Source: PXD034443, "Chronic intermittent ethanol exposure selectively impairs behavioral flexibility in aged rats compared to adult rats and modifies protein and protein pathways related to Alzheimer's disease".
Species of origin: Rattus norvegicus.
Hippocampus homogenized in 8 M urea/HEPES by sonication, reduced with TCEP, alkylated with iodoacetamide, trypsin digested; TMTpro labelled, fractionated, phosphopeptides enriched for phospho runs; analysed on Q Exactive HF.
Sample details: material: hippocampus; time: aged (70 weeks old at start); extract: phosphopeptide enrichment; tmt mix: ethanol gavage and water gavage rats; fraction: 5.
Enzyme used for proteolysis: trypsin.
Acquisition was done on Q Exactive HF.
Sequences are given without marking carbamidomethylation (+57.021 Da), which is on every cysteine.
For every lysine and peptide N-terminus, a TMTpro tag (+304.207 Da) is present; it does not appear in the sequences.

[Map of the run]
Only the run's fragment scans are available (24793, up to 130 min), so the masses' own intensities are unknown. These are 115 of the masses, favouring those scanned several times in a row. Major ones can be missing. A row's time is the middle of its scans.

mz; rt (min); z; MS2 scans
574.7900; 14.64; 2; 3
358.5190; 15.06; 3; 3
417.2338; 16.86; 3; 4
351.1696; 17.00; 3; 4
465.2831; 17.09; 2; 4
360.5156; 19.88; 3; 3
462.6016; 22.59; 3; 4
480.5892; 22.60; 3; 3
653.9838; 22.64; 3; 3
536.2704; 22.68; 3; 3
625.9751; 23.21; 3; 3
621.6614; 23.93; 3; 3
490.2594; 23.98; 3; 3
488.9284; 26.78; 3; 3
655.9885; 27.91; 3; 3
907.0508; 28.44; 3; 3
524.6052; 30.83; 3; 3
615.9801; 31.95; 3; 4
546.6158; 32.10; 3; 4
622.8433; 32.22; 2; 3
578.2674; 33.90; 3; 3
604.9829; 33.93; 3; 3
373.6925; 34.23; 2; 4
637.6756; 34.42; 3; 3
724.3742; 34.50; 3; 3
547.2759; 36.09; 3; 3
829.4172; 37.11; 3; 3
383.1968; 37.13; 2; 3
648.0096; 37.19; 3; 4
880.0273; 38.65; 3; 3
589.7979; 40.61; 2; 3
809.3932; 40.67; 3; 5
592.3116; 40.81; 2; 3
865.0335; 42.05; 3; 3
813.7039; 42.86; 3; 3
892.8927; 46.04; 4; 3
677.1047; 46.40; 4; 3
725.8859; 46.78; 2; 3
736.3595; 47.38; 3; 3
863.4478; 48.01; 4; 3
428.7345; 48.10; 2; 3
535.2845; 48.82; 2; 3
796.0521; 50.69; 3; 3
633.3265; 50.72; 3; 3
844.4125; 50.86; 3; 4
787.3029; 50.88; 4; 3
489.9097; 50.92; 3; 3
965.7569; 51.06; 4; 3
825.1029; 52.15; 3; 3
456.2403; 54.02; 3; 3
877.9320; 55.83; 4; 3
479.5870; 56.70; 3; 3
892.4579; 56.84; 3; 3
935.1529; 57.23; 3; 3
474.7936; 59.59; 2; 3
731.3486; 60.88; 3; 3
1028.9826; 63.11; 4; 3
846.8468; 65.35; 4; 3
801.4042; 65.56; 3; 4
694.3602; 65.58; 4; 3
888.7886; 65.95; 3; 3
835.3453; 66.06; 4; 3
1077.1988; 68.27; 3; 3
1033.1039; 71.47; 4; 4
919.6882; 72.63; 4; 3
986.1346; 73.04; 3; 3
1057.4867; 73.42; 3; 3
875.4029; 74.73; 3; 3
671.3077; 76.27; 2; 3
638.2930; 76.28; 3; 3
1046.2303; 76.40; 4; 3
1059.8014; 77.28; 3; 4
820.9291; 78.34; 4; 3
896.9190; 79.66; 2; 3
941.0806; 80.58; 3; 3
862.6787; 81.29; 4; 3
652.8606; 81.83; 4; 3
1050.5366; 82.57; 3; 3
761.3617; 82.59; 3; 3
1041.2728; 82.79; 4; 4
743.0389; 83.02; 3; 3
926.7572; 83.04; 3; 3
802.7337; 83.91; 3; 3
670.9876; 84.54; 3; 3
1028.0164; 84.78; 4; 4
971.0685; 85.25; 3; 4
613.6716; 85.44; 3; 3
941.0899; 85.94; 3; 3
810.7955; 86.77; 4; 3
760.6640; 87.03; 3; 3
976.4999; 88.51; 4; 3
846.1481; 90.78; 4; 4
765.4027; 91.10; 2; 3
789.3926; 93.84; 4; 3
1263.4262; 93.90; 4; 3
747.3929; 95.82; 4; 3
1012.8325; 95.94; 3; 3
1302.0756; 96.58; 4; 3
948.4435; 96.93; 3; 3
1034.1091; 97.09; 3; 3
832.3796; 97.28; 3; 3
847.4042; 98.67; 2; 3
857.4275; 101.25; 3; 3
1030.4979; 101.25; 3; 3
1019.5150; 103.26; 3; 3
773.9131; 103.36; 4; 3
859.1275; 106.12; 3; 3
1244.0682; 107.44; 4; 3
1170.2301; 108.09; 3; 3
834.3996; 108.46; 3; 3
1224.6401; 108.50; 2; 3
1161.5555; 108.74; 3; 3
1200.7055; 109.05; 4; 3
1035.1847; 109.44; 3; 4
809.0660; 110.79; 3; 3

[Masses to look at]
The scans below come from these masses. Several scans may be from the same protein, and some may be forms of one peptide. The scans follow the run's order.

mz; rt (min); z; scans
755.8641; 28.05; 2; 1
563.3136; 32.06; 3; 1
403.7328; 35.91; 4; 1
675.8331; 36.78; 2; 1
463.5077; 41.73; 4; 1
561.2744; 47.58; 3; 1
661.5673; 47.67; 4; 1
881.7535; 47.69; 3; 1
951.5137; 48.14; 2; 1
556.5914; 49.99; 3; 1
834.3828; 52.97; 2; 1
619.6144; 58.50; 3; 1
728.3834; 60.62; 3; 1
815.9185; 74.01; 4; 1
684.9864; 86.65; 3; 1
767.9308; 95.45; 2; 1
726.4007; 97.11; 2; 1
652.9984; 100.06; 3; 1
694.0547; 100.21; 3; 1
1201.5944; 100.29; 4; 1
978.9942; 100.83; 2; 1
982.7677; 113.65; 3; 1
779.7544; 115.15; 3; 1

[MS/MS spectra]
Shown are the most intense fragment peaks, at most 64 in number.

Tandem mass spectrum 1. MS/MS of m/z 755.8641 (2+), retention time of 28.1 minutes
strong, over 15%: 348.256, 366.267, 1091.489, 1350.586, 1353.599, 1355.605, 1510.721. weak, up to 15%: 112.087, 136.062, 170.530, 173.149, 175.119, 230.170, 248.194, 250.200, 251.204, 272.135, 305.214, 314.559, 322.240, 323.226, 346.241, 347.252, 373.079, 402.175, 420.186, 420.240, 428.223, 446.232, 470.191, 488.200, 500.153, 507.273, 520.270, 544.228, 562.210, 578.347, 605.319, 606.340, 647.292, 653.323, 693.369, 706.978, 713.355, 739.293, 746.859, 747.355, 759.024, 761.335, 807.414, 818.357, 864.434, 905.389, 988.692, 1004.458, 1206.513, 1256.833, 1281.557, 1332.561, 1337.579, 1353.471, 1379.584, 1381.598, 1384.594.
Call: DSVSGGGPCTNR
Conf.: 0.99
From: Glutamate receptor ionotropic, NMDA 2B (Grin2b, Q00960)
Ion assignments:
112.09: immonium R-NH3
175.12: y1
272.14: y2-NH3
305.21: tag ion
420.24: b1
507.27: b2
578.35: a3
606.34: b3
647.29: y5
693.37: b4
746.86: precursor-H2O++
747.36: precursor-NH3++
761.34: y7
807.41: b6
818.36: y8
864.43: b7
905.39: y9
1004.46: y10
1091.49: y11
1510.72: precursor

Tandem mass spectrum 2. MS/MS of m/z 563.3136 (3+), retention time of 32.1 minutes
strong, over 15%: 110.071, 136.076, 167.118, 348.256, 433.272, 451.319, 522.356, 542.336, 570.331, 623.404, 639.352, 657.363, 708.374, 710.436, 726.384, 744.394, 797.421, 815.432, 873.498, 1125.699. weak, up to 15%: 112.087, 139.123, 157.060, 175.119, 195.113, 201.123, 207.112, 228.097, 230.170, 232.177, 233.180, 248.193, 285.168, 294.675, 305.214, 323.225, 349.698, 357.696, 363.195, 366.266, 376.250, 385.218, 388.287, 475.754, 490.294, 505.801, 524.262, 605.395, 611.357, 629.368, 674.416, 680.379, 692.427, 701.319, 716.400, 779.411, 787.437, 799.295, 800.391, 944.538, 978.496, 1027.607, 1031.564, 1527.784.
Call: AGHSSAYSTAK
Conf.: 0.99
From: Serine/threonine-protein kinase DCLK2 (Dclk2, Q5MPA9)
Ion assignments:
110.07: immonium H
136.08: immonium Y
305.21: tag ion
348.26: a1
376.25: b1
433.27: b2
451.32: y1
522.36: y2
524.26: b8-H2O++
542.34: a3
570.33: b3
605.40: y3-H2O
623.40: y3
629.37: a4
639.35: b4-H2O
657.36: b4
692.43: y4-H2O
710.44: y4
716.40: a5
726.38: b5-H2O
744.39: b5
787.44: a6
797.42: b6-H2O
815.43: b6
873.50: y5
944.54: y6
978.50: b7
1031.56: y7

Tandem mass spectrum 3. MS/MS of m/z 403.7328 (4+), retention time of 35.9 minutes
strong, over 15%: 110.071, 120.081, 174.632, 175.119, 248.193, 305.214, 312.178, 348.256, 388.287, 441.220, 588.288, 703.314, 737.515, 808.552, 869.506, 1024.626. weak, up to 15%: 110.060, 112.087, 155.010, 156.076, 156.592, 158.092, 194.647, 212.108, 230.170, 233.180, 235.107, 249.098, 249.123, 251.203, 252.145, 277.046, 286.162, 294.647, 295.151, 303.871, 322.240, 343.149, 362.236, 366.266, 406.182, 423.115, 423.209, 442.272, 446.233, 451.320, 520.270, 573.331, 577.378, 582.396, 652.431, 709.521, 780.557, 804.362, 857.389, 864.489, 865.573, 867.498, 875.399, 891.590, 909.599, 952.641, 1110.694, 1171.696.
Call: KATDFEHR
Conf.: 0.99
From: ATP-dependent 6-phosphofructokinase, platelet type (Pfkp, P47860)
Ion assignments:
110.07: immonium H
112.09: immonium R-NH3
120.08: immonium F
156.59: y2++
158.09: y1-NH3
175.12: y1
212.11: y3-H2O++
235.11: y5+++
294.65: y4++
295.15: y2-NH3
305.21: tag ion
312.18: y2
423.21: y3-H2O
441.22: y3
588.29: y4
703.31: y5
709.52: a1
737.52: b1
780.56: a2
804.36: y6
808.55: b2
857.39: y7-H2O
875.40: y7
891.59: b3-H2O
909.60: b3
1024.63: b4
1171.70: b5

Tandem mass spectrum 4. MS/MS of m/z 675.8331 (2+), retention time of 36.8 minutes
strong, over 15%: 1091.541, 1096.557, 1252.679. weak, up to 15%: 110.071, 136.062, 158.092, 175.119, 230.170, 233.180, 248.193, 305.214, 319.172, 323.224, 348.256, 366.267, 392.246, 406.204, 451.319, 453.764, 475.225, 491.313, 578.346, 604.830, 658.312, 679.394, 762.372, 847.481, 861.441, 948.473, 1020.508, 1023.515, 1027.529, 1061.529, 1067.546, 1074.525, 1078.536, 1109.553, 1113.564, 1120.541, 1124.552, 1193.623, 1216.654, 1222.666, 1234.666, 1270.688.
Call: SVSTVS(ph)SGSR
Conf.: 0.85
From: Protein sprouty homolog 2 (Spry2, Q5HZA2)
Ion assignments:
158.09: y1-NH3
175.12: y1
305.21: tag ion
319.17: y3
392.25: b1
406.20: y4
475.23: y5-H3PO4
491.31: b2
578.35: b3
679.39: b4
762.37: y8-H3PO4
847.48: b6-H3PO4
861.44: y9-H3PO4

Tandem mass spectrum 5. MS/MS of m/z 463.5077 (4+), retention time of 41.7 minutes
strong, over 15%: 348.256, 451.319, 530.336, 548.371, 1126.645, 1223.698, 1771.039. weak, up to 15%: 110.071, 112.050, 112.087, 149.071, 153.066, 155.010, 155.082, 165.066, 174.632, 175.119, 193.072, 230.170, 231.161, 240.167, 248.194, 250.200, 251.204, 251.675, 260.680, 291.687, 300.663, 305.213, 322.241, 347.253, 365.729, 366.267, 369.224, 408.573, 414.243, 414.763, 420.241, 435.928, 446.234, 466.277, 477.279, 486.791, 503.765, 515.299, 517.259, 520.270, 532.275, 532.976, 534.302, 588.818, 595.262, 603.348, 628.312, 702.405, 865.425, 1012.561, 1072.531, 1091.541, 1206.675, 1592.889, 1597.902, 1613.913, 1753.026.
Call: RS(ph)PPGPGVPRPPPR
Conf.: 0.99
From: Transmembrane protein 163 (Tmem163, A9CMA6)
Ion assignments:
112.09: immonium R-NH3
175.12: y1
231.16: b1++
305.21: tag ion
369.22: y3
408.57: y12+++
466.28: y4
486.79: y9++
515.30: y10++
517.26: b7++
530.34: b2-H3PO4
628.31: b2
702.41: y6-NH3
1012.56: y10-NH3
1126.65: y11
1206.68: y12-NH3
1223.70: y12

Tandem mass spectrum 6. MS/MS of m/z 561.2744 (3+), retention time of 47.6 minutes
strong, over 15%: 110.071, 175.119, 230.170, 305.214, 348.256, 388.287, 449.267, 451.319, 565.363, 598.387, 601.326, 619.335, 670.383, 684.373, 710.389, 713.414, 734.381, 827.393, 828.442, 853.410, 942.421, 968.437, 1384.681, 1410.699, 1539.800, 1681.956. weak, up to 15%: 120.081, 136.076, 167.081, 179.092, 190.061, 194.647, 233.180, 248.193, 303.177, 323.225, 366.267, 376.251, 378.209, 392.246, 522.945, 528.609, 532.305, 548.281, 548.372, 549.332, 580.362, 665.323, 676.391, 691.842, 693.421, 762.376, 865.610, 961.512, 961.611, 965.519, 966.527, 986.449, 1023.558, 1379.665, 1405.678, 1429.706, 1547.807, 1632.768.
Call: GSTS(ph)HDDFK
Conf.: 0.50
Not ruled out: GST(ph)SHDDFK (prob. 0.45)
These differ only in where the modification sits.
From: Kinesin-like protein KIF21B (Kif21b, F1M5N7)
Ion assignments (first sequence):
110.07: immonium H
120.08: immonium F
305.21: tag ion
449.27: b2
451.32: y1
528.61: precursor-H3PO4+++
532.31: b3-H2O
598.39: y2
619.34: b4-H3PO4
713.41: y3
828.44: y4
986.45: b7-H3PO4

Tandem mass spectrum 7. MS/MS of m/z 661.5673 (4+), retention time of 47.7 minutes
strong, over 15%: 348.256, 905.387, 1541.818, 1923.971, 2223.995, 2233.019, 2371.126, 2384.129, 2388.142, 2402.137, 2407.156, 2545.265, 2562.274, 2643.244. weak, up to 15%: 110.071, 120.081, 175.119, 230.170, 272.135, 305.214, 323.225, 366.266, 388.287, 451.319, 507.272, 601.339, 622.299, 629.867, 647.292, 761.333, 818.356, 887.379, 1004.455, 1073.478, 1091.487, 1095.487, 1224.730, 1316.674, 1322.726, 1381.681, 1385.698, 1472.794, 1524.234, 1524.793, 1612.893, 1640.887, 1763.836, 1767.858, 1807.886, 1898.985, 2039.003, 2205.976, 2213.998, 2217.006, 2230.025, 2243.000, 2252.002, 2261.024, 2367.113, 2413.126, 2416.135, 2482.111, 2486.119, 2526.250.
Against scan 1, the neutral mass is about 1132.53 Da heavier. The peaks in common include scan 1's y1, y5, y7, y8, y9 and y10.
Call: SDDFKRDS(ph)VSGGGPCTNR
Conf.: 0.99
From: Glutamate receptor ionotropic, NMDA 2B (Grin2b, Q00960)
Ion assignments:
120.08: immonium F
175.12: y1
272.14: y2-NH3
305.21: tag ion
507.27: b2
601.34: b5++
622.30: b3
647.29: y5
761.33: y7
818.36: y8
887.38: y9-H2O
905.39: y9
1004.46: y10
1073.48: y11-H3PO4
1472.79: b7
1541.82: b8-H3PO4
1640.89: b9-H3PO4
1807.89: b10-H2O
1898.99: b13-H3PO4
1923.97: y15-H3PO4
2039.00: y16-H3PO4
2252.00: y17
2643.24: precursor

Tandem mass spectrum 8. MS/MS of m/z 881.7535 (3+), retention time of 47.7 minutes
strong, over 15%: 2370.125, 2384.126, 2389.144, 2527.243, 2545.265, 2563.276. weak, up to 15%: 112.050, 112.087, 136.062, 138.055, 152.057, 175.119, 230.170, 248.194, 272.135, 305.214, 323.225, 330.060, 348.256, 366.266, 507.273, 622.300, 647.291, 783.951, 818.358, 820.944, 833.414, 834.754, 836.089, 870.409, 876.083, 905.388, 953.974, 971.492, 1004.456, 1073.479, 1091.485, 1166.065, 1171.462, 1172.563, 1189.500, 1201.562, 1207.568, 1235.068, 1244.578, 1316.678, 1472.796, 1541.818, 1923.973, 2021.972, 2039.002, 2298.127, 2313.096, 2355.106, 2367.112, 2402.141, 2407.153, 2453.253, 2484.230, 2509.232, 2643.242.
The same neutral mass as scan 7, at another charge and at about the same time. Shared peaks include scan 7's b2, b3, b7, y1, y5, y8, y9 and y10.
Call: SDDFKRDS(ph)VSGGGPCTNR
Conf.: 0.99
From: Glutamate receptor ionotropic, NMDA 2B (Grin2b, Q00960)
Ion assignments:
112.09: immonium R-NH3
175.12: y1
272.14: y2-NH3
305.21: tag ion
507.27: b2
622.30: b3
647.29: y5
818.36: y8
820.94: b9-H3PO4++
876.08: precursor-NH3+++
905.39: y9
1004.46: y10
1073.48: y11-H3PO4
1171.46: y11
1235.07: b17++
1472.80: b7
1541.82: b8-H3PO4
1923.97: y15-H3PO4
2039.00: y16-H3PO4
2355.11: b16
2643.24: precursor

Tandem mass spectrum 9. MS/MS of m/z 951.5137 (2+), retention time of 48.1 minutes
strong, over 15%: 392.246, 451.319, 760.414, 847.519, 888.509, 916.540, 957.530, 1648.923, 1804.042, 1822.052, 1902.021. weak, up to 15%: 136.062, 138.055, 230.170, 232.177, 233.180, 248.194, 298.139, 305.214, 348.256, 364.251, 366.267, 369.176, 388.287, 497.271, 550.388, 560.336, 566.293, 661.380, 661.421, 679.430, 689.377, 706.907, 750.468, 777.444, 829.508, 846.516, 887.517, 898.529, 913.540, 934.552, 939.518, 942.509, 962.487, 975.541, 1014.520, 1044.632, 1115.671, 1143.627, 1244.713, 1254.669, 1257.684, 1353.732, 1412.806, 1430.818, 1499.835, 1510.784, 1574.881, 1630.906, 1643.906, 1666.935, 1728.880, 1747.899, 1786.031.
Call: no reliable match

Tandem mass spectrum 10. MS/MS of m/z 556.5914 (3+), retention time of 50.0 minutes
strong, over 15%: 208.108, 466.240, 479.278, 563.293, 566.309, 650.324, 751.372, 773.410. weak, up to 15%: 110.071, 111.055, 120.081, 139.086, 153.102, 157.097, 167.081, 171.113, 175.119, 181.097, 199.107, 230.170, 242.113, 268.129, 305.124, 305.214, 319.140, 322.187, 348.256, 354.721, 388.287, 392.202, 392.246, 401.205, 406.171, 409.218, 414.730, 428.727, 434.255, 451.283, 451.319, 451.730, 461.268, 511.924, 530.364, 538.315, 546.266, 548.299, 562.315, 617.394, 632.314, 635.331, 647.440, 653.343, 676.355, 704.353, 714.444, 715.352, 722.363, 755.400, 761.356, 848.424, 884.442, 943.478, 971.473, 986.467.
Call: SSSSS(ph)PTSPGSFR
Conf.: 0.95
From: Serine/threonine-protein kinase DCLK2 (Dclk2, Q5MPA9)
Ion assignments:
120.08: immonium F
171.11: int PT-CO
175.12: y1
181.10: int PT-H2O
199.11: int PT
242.11: int SPG
305.21: tag ion
322.19: y2
392.25: b1
409.22: y3
451.28: a2
461.27: b2-H2O
466.24: y4
479.28: b2
538.32: a3
546.27: y5-NH3
548.30: b3-H2O
563.29: y5
566.31: b3
632.31: y6-H2O
635.33: b4-H2O
650.32: y6
653.34: b4
722.36: b5-H3PO4
751.37: y7
848.42: y8

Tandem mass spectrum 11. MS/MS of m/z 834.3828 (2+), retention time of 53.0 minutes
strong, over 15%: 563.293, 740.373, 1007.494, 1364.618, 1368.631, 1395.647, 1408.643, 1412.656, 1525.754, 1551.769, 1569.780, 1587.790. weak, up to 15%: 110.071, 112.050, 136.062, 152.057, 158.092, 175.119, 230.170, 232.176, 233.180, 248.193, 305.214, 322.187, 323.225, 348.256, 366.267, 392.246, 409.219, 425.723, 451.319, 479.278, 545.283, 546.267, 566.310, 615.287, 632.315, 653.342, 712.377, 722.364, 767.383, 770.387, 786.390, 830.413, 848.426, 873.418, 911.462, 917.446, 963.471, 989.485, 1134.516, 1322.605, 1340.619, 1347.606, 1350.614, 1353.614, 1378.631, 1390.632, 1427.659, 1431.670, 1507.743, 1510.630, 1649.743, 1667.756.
Same neutral mass as scan 10, at another charge, but 3 min later. A modification may sit on another residue here, which would move the fragments between the two sites. Recurring here: scan 10's b1, b2, b3, b4, y1, y2, y3 and y5.
Call: SSSSSPTS(ph)PGSFR
Conf.: 0.95
From: Serine/threonine-protein kinase DCLK2 (Dclk2, Q5MPA9)
Ion assignments:
158.09: y1-NH3
175.12: y1
305.21: tag ion
322.19: y2
392.25: b1
409.22: y3
479.28: b2
545.28: y5-H2O
546.27: y5-NH3
563.29: y5
566.31: b3
632.32: y6-H3PO4
653.34: b4
712.38: a5
722.36: b5-H2O
740.37: b5
830.41: y8-H3PO4
917.45: y9-H3PO4
1007.49: b8-H3PO4
1667.76: precursor

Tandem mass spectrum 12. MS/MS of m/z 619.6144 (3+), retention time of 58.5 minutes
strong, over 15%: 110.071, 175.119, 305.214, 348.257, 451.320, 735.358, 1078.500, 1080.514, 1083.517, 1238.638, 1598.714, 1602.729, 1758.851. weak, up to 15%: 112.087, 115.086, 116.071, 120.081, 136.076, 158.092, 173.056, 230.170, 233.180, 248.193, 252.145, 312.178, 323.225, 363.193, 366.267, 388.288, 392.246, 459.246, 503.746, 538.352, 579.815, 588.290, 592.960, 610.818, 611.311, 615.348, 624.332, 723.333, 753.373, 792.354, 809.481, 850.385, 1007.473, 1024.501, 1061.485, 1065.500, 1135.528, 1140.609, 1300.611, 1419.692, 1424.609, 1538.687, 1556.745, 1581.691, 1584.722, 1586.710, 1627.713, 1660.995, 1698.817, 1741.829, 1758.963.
Call: SYS(ph)ERDFEFHR
Conf.: 0.90
Not ruled out: S(ph)YSERDFEFHR (prob. 0.05)
These differ only in where the modification sits.
From: Anion exchange protein 3 (Slc4a3, P23348)
Ion assignments (first sequence):
110.07: immonium H
112.09: immonium R-NH3
120.08: immonium F
136.08: immonium Y
158.09: y1-NH3
175.12: y1
305.21: tag ion
312.18: y2
392.25: b1
459.25: y3
503.75: y7++
588.29: y4
624.33: b3-H3PO4
735.36: y5
753.37: b4-H3PO4
850.39: y6
1024.50: b6-H3PO4
1135.53: y8
1300.61: b8-H3PO4

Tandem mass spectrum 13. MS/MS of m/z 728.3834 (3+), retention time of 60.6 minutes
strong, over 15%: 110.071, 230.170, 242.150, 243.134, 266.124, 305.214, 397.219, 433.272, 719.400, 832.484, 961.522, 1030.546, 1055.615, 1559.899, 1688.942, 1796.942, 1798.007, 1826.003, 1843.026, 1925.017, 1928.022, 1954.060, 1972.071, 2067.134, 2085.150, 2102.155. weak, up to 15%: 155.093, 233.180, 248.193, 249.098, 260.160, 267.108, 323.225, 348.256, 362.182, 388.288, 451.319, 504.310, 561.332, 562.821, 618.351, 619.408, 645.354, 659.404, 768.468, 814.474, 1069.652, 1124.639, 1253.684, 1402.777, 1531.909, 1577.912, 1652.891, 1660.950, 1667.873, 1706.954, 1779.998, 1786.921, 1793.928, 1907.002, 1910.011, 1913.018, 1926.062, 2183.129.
Call: QAGGTIES(ph)PKEHQL
Conf.: 0.99
From: Protocadherin 9 (Pcdh9, A0A8I5ZK96)
Ion assignments:
110.07: immonium H
242.15: y2-H2O
243.13: y2-NH3
249.10: int EH-H2O
260.16: y2
266.12: int HQ
267.11: int EH
305.21: tag ion
397.22: y3
433.27: b1
504.31: b2
561.33: b3
562.82: y7-H3PO4++
618.35: b4
659.40: int PKE
719.40: b5
814.47: b6-H2O
832.48: b6
961.52: b7
1030.55: b8-H3PO4
1055.62: y6
1124.64: y7-H3PO4
1253.68: y8-H3PO4
1559.90: b10-H3PO4
1652.89: y13-H3PO4
1688.94: b11-H3PO4
1786.92: b11
1826.00: b12-H3PO4
1954.06: b13-H3PO4
2183.13: precursor

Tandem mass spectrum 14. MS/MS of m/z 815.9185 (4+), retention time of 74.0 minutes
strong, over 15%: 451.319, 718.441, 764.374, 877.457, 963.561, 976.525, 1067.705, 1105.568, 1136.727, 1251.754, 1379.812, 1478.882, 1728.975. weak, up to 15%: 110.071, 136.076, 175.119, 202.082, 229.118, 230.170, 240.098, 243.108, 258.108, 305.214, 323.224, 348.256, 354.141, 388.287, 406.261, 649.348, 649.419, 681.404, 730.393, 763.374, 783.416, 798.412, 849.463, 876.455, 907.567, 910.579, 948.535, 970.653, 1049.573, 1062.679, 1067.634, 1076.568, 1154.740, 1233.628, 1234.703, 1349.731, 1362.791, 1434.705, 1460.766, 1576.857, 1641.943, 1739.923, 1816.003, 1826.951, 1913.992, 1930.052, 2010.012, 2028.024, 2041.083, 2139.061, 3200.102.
Call: TQDDLVEQNSSYVQDS(ph)PSKK
Conf.: 0.99
From: mRNA cap guanine-N(7) methyltransferase (Rnmt, Q5U2U7)
Ion assignments:
136.08: immonium Y
202.08: int NS
229.12: int DL
240.10: int EQ-H2O
243.11: int QN
258.11: int EQ
305.21: tag ion
406.26: b1
451.32: y1
649.35: b3
730.39: y7-H2O++
764.37: b4
849.46: a5
877.46: b5
948.54: a6
970.65: y3
976.53: b6
1067.71: y4
1105.57: b7
1136.73: y5-H3PO4
1233.63: b8
1234.70: y5
1251.75: y6-H3PO4
1349.73: y6
1379.81: y7-H3PO4
1434.71: b10
1460.77: y7-NH3
1478.88: y8-H3PO4
1576.86: y8
1641.94: y9-H3PO4
1728.98: y10-H3PO4
1739.92: y9
1816.00: y11-H3PO4
1826.95: y10
1913.99: y11
1930.05: y12-H3PO4
2010.01: y12-H2O
2028.02: y12
2139.06: y13-NH3

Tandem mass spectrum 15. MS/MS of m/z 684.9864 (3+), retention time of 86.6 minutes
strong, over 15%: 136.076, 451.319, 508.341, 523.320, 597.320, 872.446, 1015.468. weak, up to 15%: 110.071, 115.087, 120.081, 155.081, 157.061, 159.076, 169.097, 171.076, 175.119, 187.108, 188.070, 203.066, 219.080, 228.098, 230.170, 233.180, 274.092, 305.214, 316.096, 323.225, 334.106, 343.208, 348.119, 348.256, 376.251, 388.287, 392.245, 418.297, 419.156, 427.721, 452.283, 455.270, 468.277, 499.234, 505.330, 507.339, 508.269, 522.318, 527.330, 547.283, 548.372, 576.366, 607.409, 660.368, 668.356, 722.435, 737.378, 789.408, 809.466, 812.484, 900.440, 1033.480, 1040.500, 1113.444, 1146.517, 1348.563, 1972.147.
Call: YEAS(ph)YDMSDVGK
Conf.: 0.99
From: ATP-dependent 6-phosphofructokinase, platelet type (Pfkp, P47860)
Ion assignments:
136.08: immonium Y
203.07: int SD
219.08: int MS
305.21: tag ion
316.10: int DMS-H2O
334.11: int DMS
451.32: y1
468.28: b1
508.34: y2
597.32: b2
607.41: y3
668.36: b3
722.44: y4
737.38: b4-H3PO4
809.47: y5
900.44: b5-H3PO4
1015.47: b6-H3PO4
1113.44: b6
1146.52: b7-H3PO4
1348.56: b9-H3PO4

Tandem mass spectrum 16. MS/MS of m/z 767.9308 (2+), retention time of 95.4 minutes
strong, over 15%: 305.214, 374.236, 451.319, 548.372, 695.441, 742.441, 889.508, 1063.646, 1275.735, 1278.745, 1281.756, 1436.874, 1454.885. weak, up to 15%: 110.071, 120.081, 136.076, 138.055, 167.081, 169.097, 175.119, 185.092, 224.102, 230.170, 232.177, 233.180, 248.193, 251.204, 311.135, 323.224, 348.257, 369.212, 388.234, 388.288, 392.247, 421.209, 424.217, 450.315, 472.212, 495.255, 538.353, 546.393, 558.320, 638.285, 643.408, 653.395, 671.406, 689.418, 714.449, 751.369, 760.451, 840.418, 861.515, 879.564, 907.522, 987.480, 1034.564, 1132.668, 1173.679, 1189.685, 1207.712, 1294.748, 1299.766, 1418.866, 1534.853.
Call: S(ph)PSLAFPK
Conf.: 0.99
From: Nicolin 1, tubulin polyglutamylase complex subunit (Nicn1, A0A0G2JW73)
Ion assignments:
120.08: immonium F
305.21: tag ion
369.21: int PSLA
451.32: y1
472.21: b1
548.37: y2
558.32: b3-H3PO4
638.29: b3-H2O
671.41: b4-H3PO4
695.44: y3
742.44: b5-H3PO4
751.37: b4-H2O
840.42: b5
879.56: y5
889.51: b6-H3PO4
987.48: b6
1063.65: y7
1534.85: precursor

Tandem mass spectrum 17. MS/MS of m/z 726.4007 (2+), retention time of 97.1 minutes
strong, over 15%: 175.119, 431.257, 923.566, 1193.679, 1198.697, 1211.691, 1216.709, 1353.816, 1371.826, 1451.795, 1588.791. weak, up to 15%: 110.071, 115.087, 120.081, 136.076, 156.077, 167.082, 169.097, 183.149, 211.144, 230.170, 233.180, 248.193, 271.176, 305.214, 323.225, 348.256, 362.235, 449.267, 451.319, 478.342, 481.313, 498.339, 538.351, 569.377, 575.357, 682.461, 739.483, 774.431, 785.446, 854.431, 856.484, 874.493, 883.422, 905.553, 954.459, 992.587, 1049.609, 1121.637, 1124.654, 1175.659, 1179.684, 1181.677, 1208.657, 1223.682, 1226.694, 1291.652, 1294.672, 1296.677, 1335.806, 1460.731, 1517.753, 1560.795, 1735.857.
Call: GS(ph)PSGLAPILR
Conf.: 0.95
Not ruled out: GSPS(ph)GLAPILR (prob. 0.05)
These differ only in where the modification sits.
From: Anion exchange protein 3 (Slc4a3, P23348)
Ion assignments (first sequence):
175.12: y1
271.18: y2-NH3
305.21: tag ion
362.24: b1
431.26: b2-H3PO4
481.31: y4-NH3
498.34: y4
569.38: y5
682.46: y6
739.48: y7
785.45: b6-H3PO4
856.48: b7-H3PO4
883.42: b6
905.55: y9-H2O
923.57: y9
954.46: b7
992.59: y10-H3PO4
1451.80: precursor

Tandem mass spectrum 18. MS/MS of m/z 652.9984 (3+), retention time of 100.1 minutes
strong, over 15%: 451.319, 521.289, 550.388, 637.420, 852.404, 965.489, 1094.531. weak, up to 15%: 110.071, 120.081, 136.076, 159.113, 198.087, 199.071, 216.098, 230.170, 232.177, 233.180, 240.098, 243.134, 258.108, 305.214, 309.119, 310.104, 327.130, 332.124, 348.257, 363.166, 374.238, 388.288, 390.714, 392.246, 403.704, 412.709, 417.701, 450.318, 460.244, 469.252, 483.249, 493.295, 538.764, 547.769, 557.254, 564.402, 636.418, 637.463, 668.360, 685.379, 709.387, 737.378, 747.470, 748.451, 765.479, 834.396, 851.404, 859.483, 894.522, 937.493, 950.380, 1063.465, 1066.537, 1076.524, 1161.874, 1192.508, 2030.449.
Call: SEFS(ph)DLEQSVK
Conf.: 0.99
From: Semaphorin-4D (Sema4d, A0A8I6G5Q1)
Ion assignments:
120.08: immonium F
198.09: int QS-H2O
216.10: int QS
240.10: int EQ-H2O
243.13: int LE
258.11: int EQ
305.21: tag ion
374.24: y4-H2O++
392.25: b1
451.32: y1
493.30: a2
521.29: b2
550.39: y2
637.42: y3
668.36: b3
737.38: b4-H3PO4
747.47: y4-H2O
748.45: y4-NH3
765.48: y4
852.40: b5-H3PO4
894.52: y5
950.38: b5
965.49: b6-H3PO4
1063.47: b6
1094.53: b7-H3PO4
1192.51: b7

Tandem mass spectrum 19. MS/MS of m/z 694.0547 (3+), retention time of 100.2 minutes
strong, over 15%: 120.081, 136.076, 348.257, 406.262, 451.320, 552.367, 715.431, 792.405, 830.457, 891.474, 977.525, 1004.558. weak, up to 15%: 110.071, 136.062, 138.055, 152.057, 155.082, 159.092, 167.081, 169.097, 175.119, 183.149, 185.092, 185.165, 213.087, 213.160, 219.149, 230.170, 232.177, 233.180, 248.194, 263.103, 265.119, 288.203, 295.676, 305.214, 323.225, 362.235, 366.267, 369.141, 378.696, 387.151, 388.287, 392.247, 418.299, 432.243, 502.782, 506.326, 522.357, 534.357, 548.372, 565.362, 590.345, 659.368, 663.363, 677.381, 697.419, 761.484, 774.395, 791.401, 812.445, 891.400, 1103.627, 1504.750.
Call: TPSSDVLVFDYTK
Conf.: 0.99
From: Histone-binding protein RBBP7 (Rbbp7, Q71UF4)
Ion assignments:
120.08: immonium F
136.08: immonium Y
167.08: int PS-H2O
185.09: int PS
185.17: int VL-CO
213.16: int VL
263.10: int FD
265.12: int YT
305.21: tag ion
387.15: int PSSD
406.26: b1
451.32: y1
534.36: y2-H2O
552.37: y2
590.35: b3
659.37: b4-H2O
677.38: b4
697.42: y3-H2O
715.43: y3
774.40: b5-H2O
792.41: b5
812.45: y4-H2O
830.46: y4
891.47: b6
977.53: y5
1004.56: b7
1103.63: b8

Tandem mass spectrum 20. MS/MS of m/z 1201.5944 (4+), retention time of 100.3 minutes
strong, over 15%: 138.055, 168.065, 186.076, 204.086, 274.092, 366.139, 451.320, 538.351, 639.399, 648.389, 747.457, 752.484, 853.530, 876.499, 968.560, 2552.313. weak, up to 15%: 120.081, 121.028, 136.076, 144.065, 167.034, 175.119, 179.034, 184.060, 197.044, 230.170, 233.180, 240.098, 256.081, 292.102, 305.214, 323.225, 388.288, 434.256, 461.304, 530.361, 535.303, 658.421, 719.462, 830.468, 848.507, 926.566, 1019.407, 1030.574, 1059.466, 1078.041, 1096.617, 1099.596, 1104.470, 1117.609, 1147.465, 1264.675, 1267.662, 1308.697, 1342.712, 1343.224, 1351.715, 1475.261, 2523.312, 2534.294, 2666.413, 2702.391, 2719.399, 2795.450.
Call: ETLVEPGSFSQQNGDQPKPALDTGYET(ph)EQDTITSK
Conf.: 0.80
Not ruled out: ETLVEPGSFSQQNGDQPKPALDT(ph)GYETEQDTITSK (prob. 0.15)
These differ only in where the modification sits.
From: Semaphorin-4D (Sema4d, A0A8I6G5Q1)
Ion assignments (first sequence):
120.08: immonium F
136.08: immonium Y
305.21: tag ion
434.26: b1
451.32: y1
530.36: int PK
535.30: b2
538.35: y2
639.40: y3
648.39: b3
658.42: int QPK
719.46: a4
747.46: b4
752.48: y4
848.51: a5
853.53: y5
876.50: b5
926.57: int PKPALD
968.56: y6
1030.57: b7
1078.04: y17-H3PO4++
1096.62: y7
1099.60: b8-H2O
1117.61: b8
1264.68: b9
1267.66: b18-NH3++
1308.70: y9-H3PO4
1342.71: y19-H3PO4++
1343.22: y19-H3PO4++ iso1
1351.72: b10
2534.29: b18-NH3
2702.39: b20-NH3
2719.40: b20

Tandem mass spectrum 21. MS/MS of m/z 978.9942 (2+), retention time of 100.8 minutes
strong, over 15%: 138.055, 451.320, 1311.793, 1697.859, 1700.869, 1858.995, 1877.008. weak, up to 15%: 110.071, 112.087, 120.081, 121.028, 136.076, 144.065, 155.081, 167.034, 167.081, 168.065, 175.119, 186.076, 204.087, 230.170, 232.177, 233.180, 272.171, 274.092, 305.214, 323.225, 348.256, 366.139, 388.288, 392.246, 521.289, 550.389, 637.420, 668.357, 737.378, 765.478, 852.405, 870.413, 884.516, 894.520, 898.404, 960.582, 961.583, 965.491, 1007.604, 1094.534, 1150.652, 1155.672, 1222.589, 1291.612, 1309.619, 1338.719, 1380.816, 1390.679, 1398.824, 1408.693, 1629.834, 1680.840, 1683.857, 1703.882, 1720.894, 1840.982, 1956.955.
The same neutral mass as scan 18, in a different charge state. The peaks in common include scan 18's b1, b2, b3, y1, y2, y3, y4 and y5.
Call: SEFS(ph)DLEQSVK
Conf.: 0.99
From: Semaphorin-4D (Sema4d, A0A8I6G5Q1)
Ion assignments:
120.08: immonium F
305.21: tag ion
392.25: b1
451.32: y1
521.29: b2
550.39: y2
637.42: y3
668.36: b3
737.38: b4-H3PO4
765.48: y4
852.41: b5-H3PO4
894.52: y5
965.49: b6-H3PO4
1007.60: y6
1094.53: b7-H3PO4
1222.59: b8-H3PO4
1309.62: b9-H3PO4
1338.72: y9-H3PO4
1408.69: b10-H3PO4

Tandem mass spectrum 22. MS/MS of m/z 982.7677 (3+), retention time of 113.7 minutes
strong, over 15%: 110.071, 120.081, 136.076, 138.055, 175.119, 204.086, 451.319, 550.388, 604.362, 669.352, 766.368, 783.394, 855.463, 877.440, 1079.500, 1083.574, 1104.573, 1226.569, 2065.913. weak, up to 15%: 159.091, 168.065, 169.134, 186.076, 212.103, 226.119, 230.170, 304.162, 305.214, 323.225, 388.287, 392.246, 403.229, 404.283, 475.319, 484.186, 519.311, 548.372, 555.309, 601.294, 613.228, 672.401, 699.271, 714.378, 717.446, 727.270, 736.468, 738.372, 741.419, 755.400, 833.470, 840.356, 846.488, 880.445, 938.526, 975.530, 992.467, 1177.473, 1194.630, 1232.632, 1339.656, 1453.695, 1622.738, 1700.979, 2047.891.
Call: SYNNPPCEENLFSDYIS(ph)EVER
Conf.: 0.99
From: Glutamate receptor ionotropic, NMDA 2B (Grin2b, Q00960)
Ion assignments:
120.08: immonium F
136.08: immonium Y
175.12: y1
212.10: int NP
304.16: y2
305.21: tag ion
392.25: b1
403.23: y3
484.19: int PPCE
555.31: b2
601.29: y5-H3PO4
613.23: int PPCEE
669.35: b3
699.27: y5
714.38: y6-H3PO4
727.27: int PPCEEN
755.40: a4
766.37: b4-NH3
783.39: b4
877.44: y7-H3PO4
880.45: b5
992.47: y8-H3PO4
1079.50: y9-H3PO4
1177.47: y9
1226.57: y10-H3PO4
1339.66: y11-H3PO4
1453.70: y12-H3PO4
1622.74: b11
2065.91: y17-H3PO4

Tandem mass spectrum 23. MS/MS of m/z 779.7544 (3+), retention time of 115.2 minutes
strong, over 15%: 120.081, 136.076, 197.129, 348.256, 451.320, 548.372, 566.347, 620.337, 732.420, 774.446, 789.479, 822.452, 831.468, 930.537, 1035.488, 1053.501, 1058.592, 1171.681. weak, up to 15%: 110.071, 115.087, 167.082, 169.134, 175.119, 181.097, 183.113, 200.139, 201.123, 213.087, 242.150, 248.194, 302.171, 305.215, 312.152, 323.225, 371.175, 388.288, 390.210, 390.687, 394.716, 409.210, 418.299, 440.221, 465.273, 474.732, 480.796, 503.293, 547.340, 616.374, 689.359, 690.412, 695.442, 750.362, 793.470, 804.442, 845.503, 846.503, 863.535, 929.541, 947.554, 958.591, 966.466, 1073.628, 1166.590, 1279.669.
Call: WECVSSILQVGGTIIGSAR
Conf.: 0.99
From: ATP-dependent 6-phosphofructokinase, platelet type (Pfkp, P47860)
Ion assignments:
175.12: y1
305.22: tag ion
390.21: y4
503.29: y5
616.37: y6
620.34: b2
774.45: y8
831.47: y9
930.54: y10
966.47: b5
1035.49: b6-H2O
1053.50: b6
1058.59: y11
1166.59: b7
1171.68: y12
1279.67: b8

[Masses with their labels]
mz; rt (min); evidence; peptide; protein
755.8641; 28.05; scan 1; DSVSGGGPCTNR; Grin2b
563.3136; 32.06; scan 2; AGHSSAYSTAK; Dclk2
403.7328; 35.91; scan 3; KATDFEHR; Pfkp
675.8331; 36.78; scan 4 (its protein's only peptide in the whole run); SVSTVS(ph)SGSR; Spry2 (rests on one peptide)
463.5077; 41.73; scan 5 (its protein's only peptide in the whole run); RS(ph)PPGPGVPRPPPR; Tmem163 (rests on one peptide)
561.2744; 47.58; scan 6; GSTS(ph)HDDFK (site uncertain); Kif21b
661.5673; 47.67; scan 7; SDDFKRDS(ph)VSGGGPCTNR; Grin2b
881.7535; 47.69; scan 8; SDDFKRDS(ph)VSGGGPCTNR; Grin2b
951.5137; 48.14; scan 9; unassigned; -
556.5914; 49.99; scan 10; SSSSS(ph)PTSPGSFR; Dclk2
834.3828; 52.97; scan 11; SSSSSPTS(ph)PGSFR; Dclk2
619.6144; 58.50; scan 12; SYS(ph)ERDFEFHR (site uncertain); Slc4a3
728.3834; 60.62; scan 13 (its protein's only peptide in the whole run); QAGGTIES(ph)PKEHQL; Pcdh9 (rests on one peptide)
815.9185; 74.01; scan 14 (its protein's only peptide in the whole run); TQDDLVEQNSSYVQDS(ph)PSKK; Rnmt (rests on one peptide)
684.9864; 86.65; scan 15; YEAS(ph)YDMSDVGK; Pfkp
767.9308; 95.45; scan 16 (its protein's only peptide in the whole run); S(ph)PSLAFPK; Nicn1 (rests on one peptide)
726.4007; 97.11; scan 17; GS(ph)PSGLAPILR (site uncertain); Slc4a3
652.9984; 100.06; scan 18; SEFS(ph)DLEQSVK; Sema4d
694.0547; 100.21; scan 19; TPSSDVLVFDYTK; Rbbp7
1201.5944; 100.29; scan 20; ETLVEPGSFSQQNGDQPKPALDTGYET(ph)EQDTITSK (site uncertain); Sema4d
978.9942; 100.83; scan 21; SEFS(ph)DLEQSVK; Sema4d
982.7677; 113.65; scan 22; SYNNPPCEENLFSDYIS(ph)EVER; Grin2b
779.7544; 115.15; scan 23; WECVSSILQVGGTIIGSAR; Pfkp

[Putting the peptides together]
- Scans 1, 7, 8 and 22: 3 peptides of Glutamate receptor ionotropic, NMDA 2B (Grin2b, Q00960). These scans cover residues 948-968 and 1159-1176 of its 1482 residues.
- Scans 2, 10 and 11: 2 peptides of Serine/threonine-protein kinase DCLK2 (Dclk2, Q5MPA9). These scans cover residues 323-333 and 352-364 of its 767 residues.
- Scans 3, 15 and 23: 3 peptides of ATP-dependent 6-phosphofructokinase, platelet type (Pfkp, P47860). These scans cover residues 79-97, 737-744 and 764-775 of its 788 residues.
- Scans 12 and 17: 2 peptides of Anion exchange protein 3 (Slc4a3, P23348). These scans cover residues 65-75 and 295-305 of its 1227 residues.
- Scans 18, 20 and 21: 2 peptides of Semaphorin-4D (Sema4d, A0A8I6G5Q1). These scans cover residues 780-825 of its 862 residues.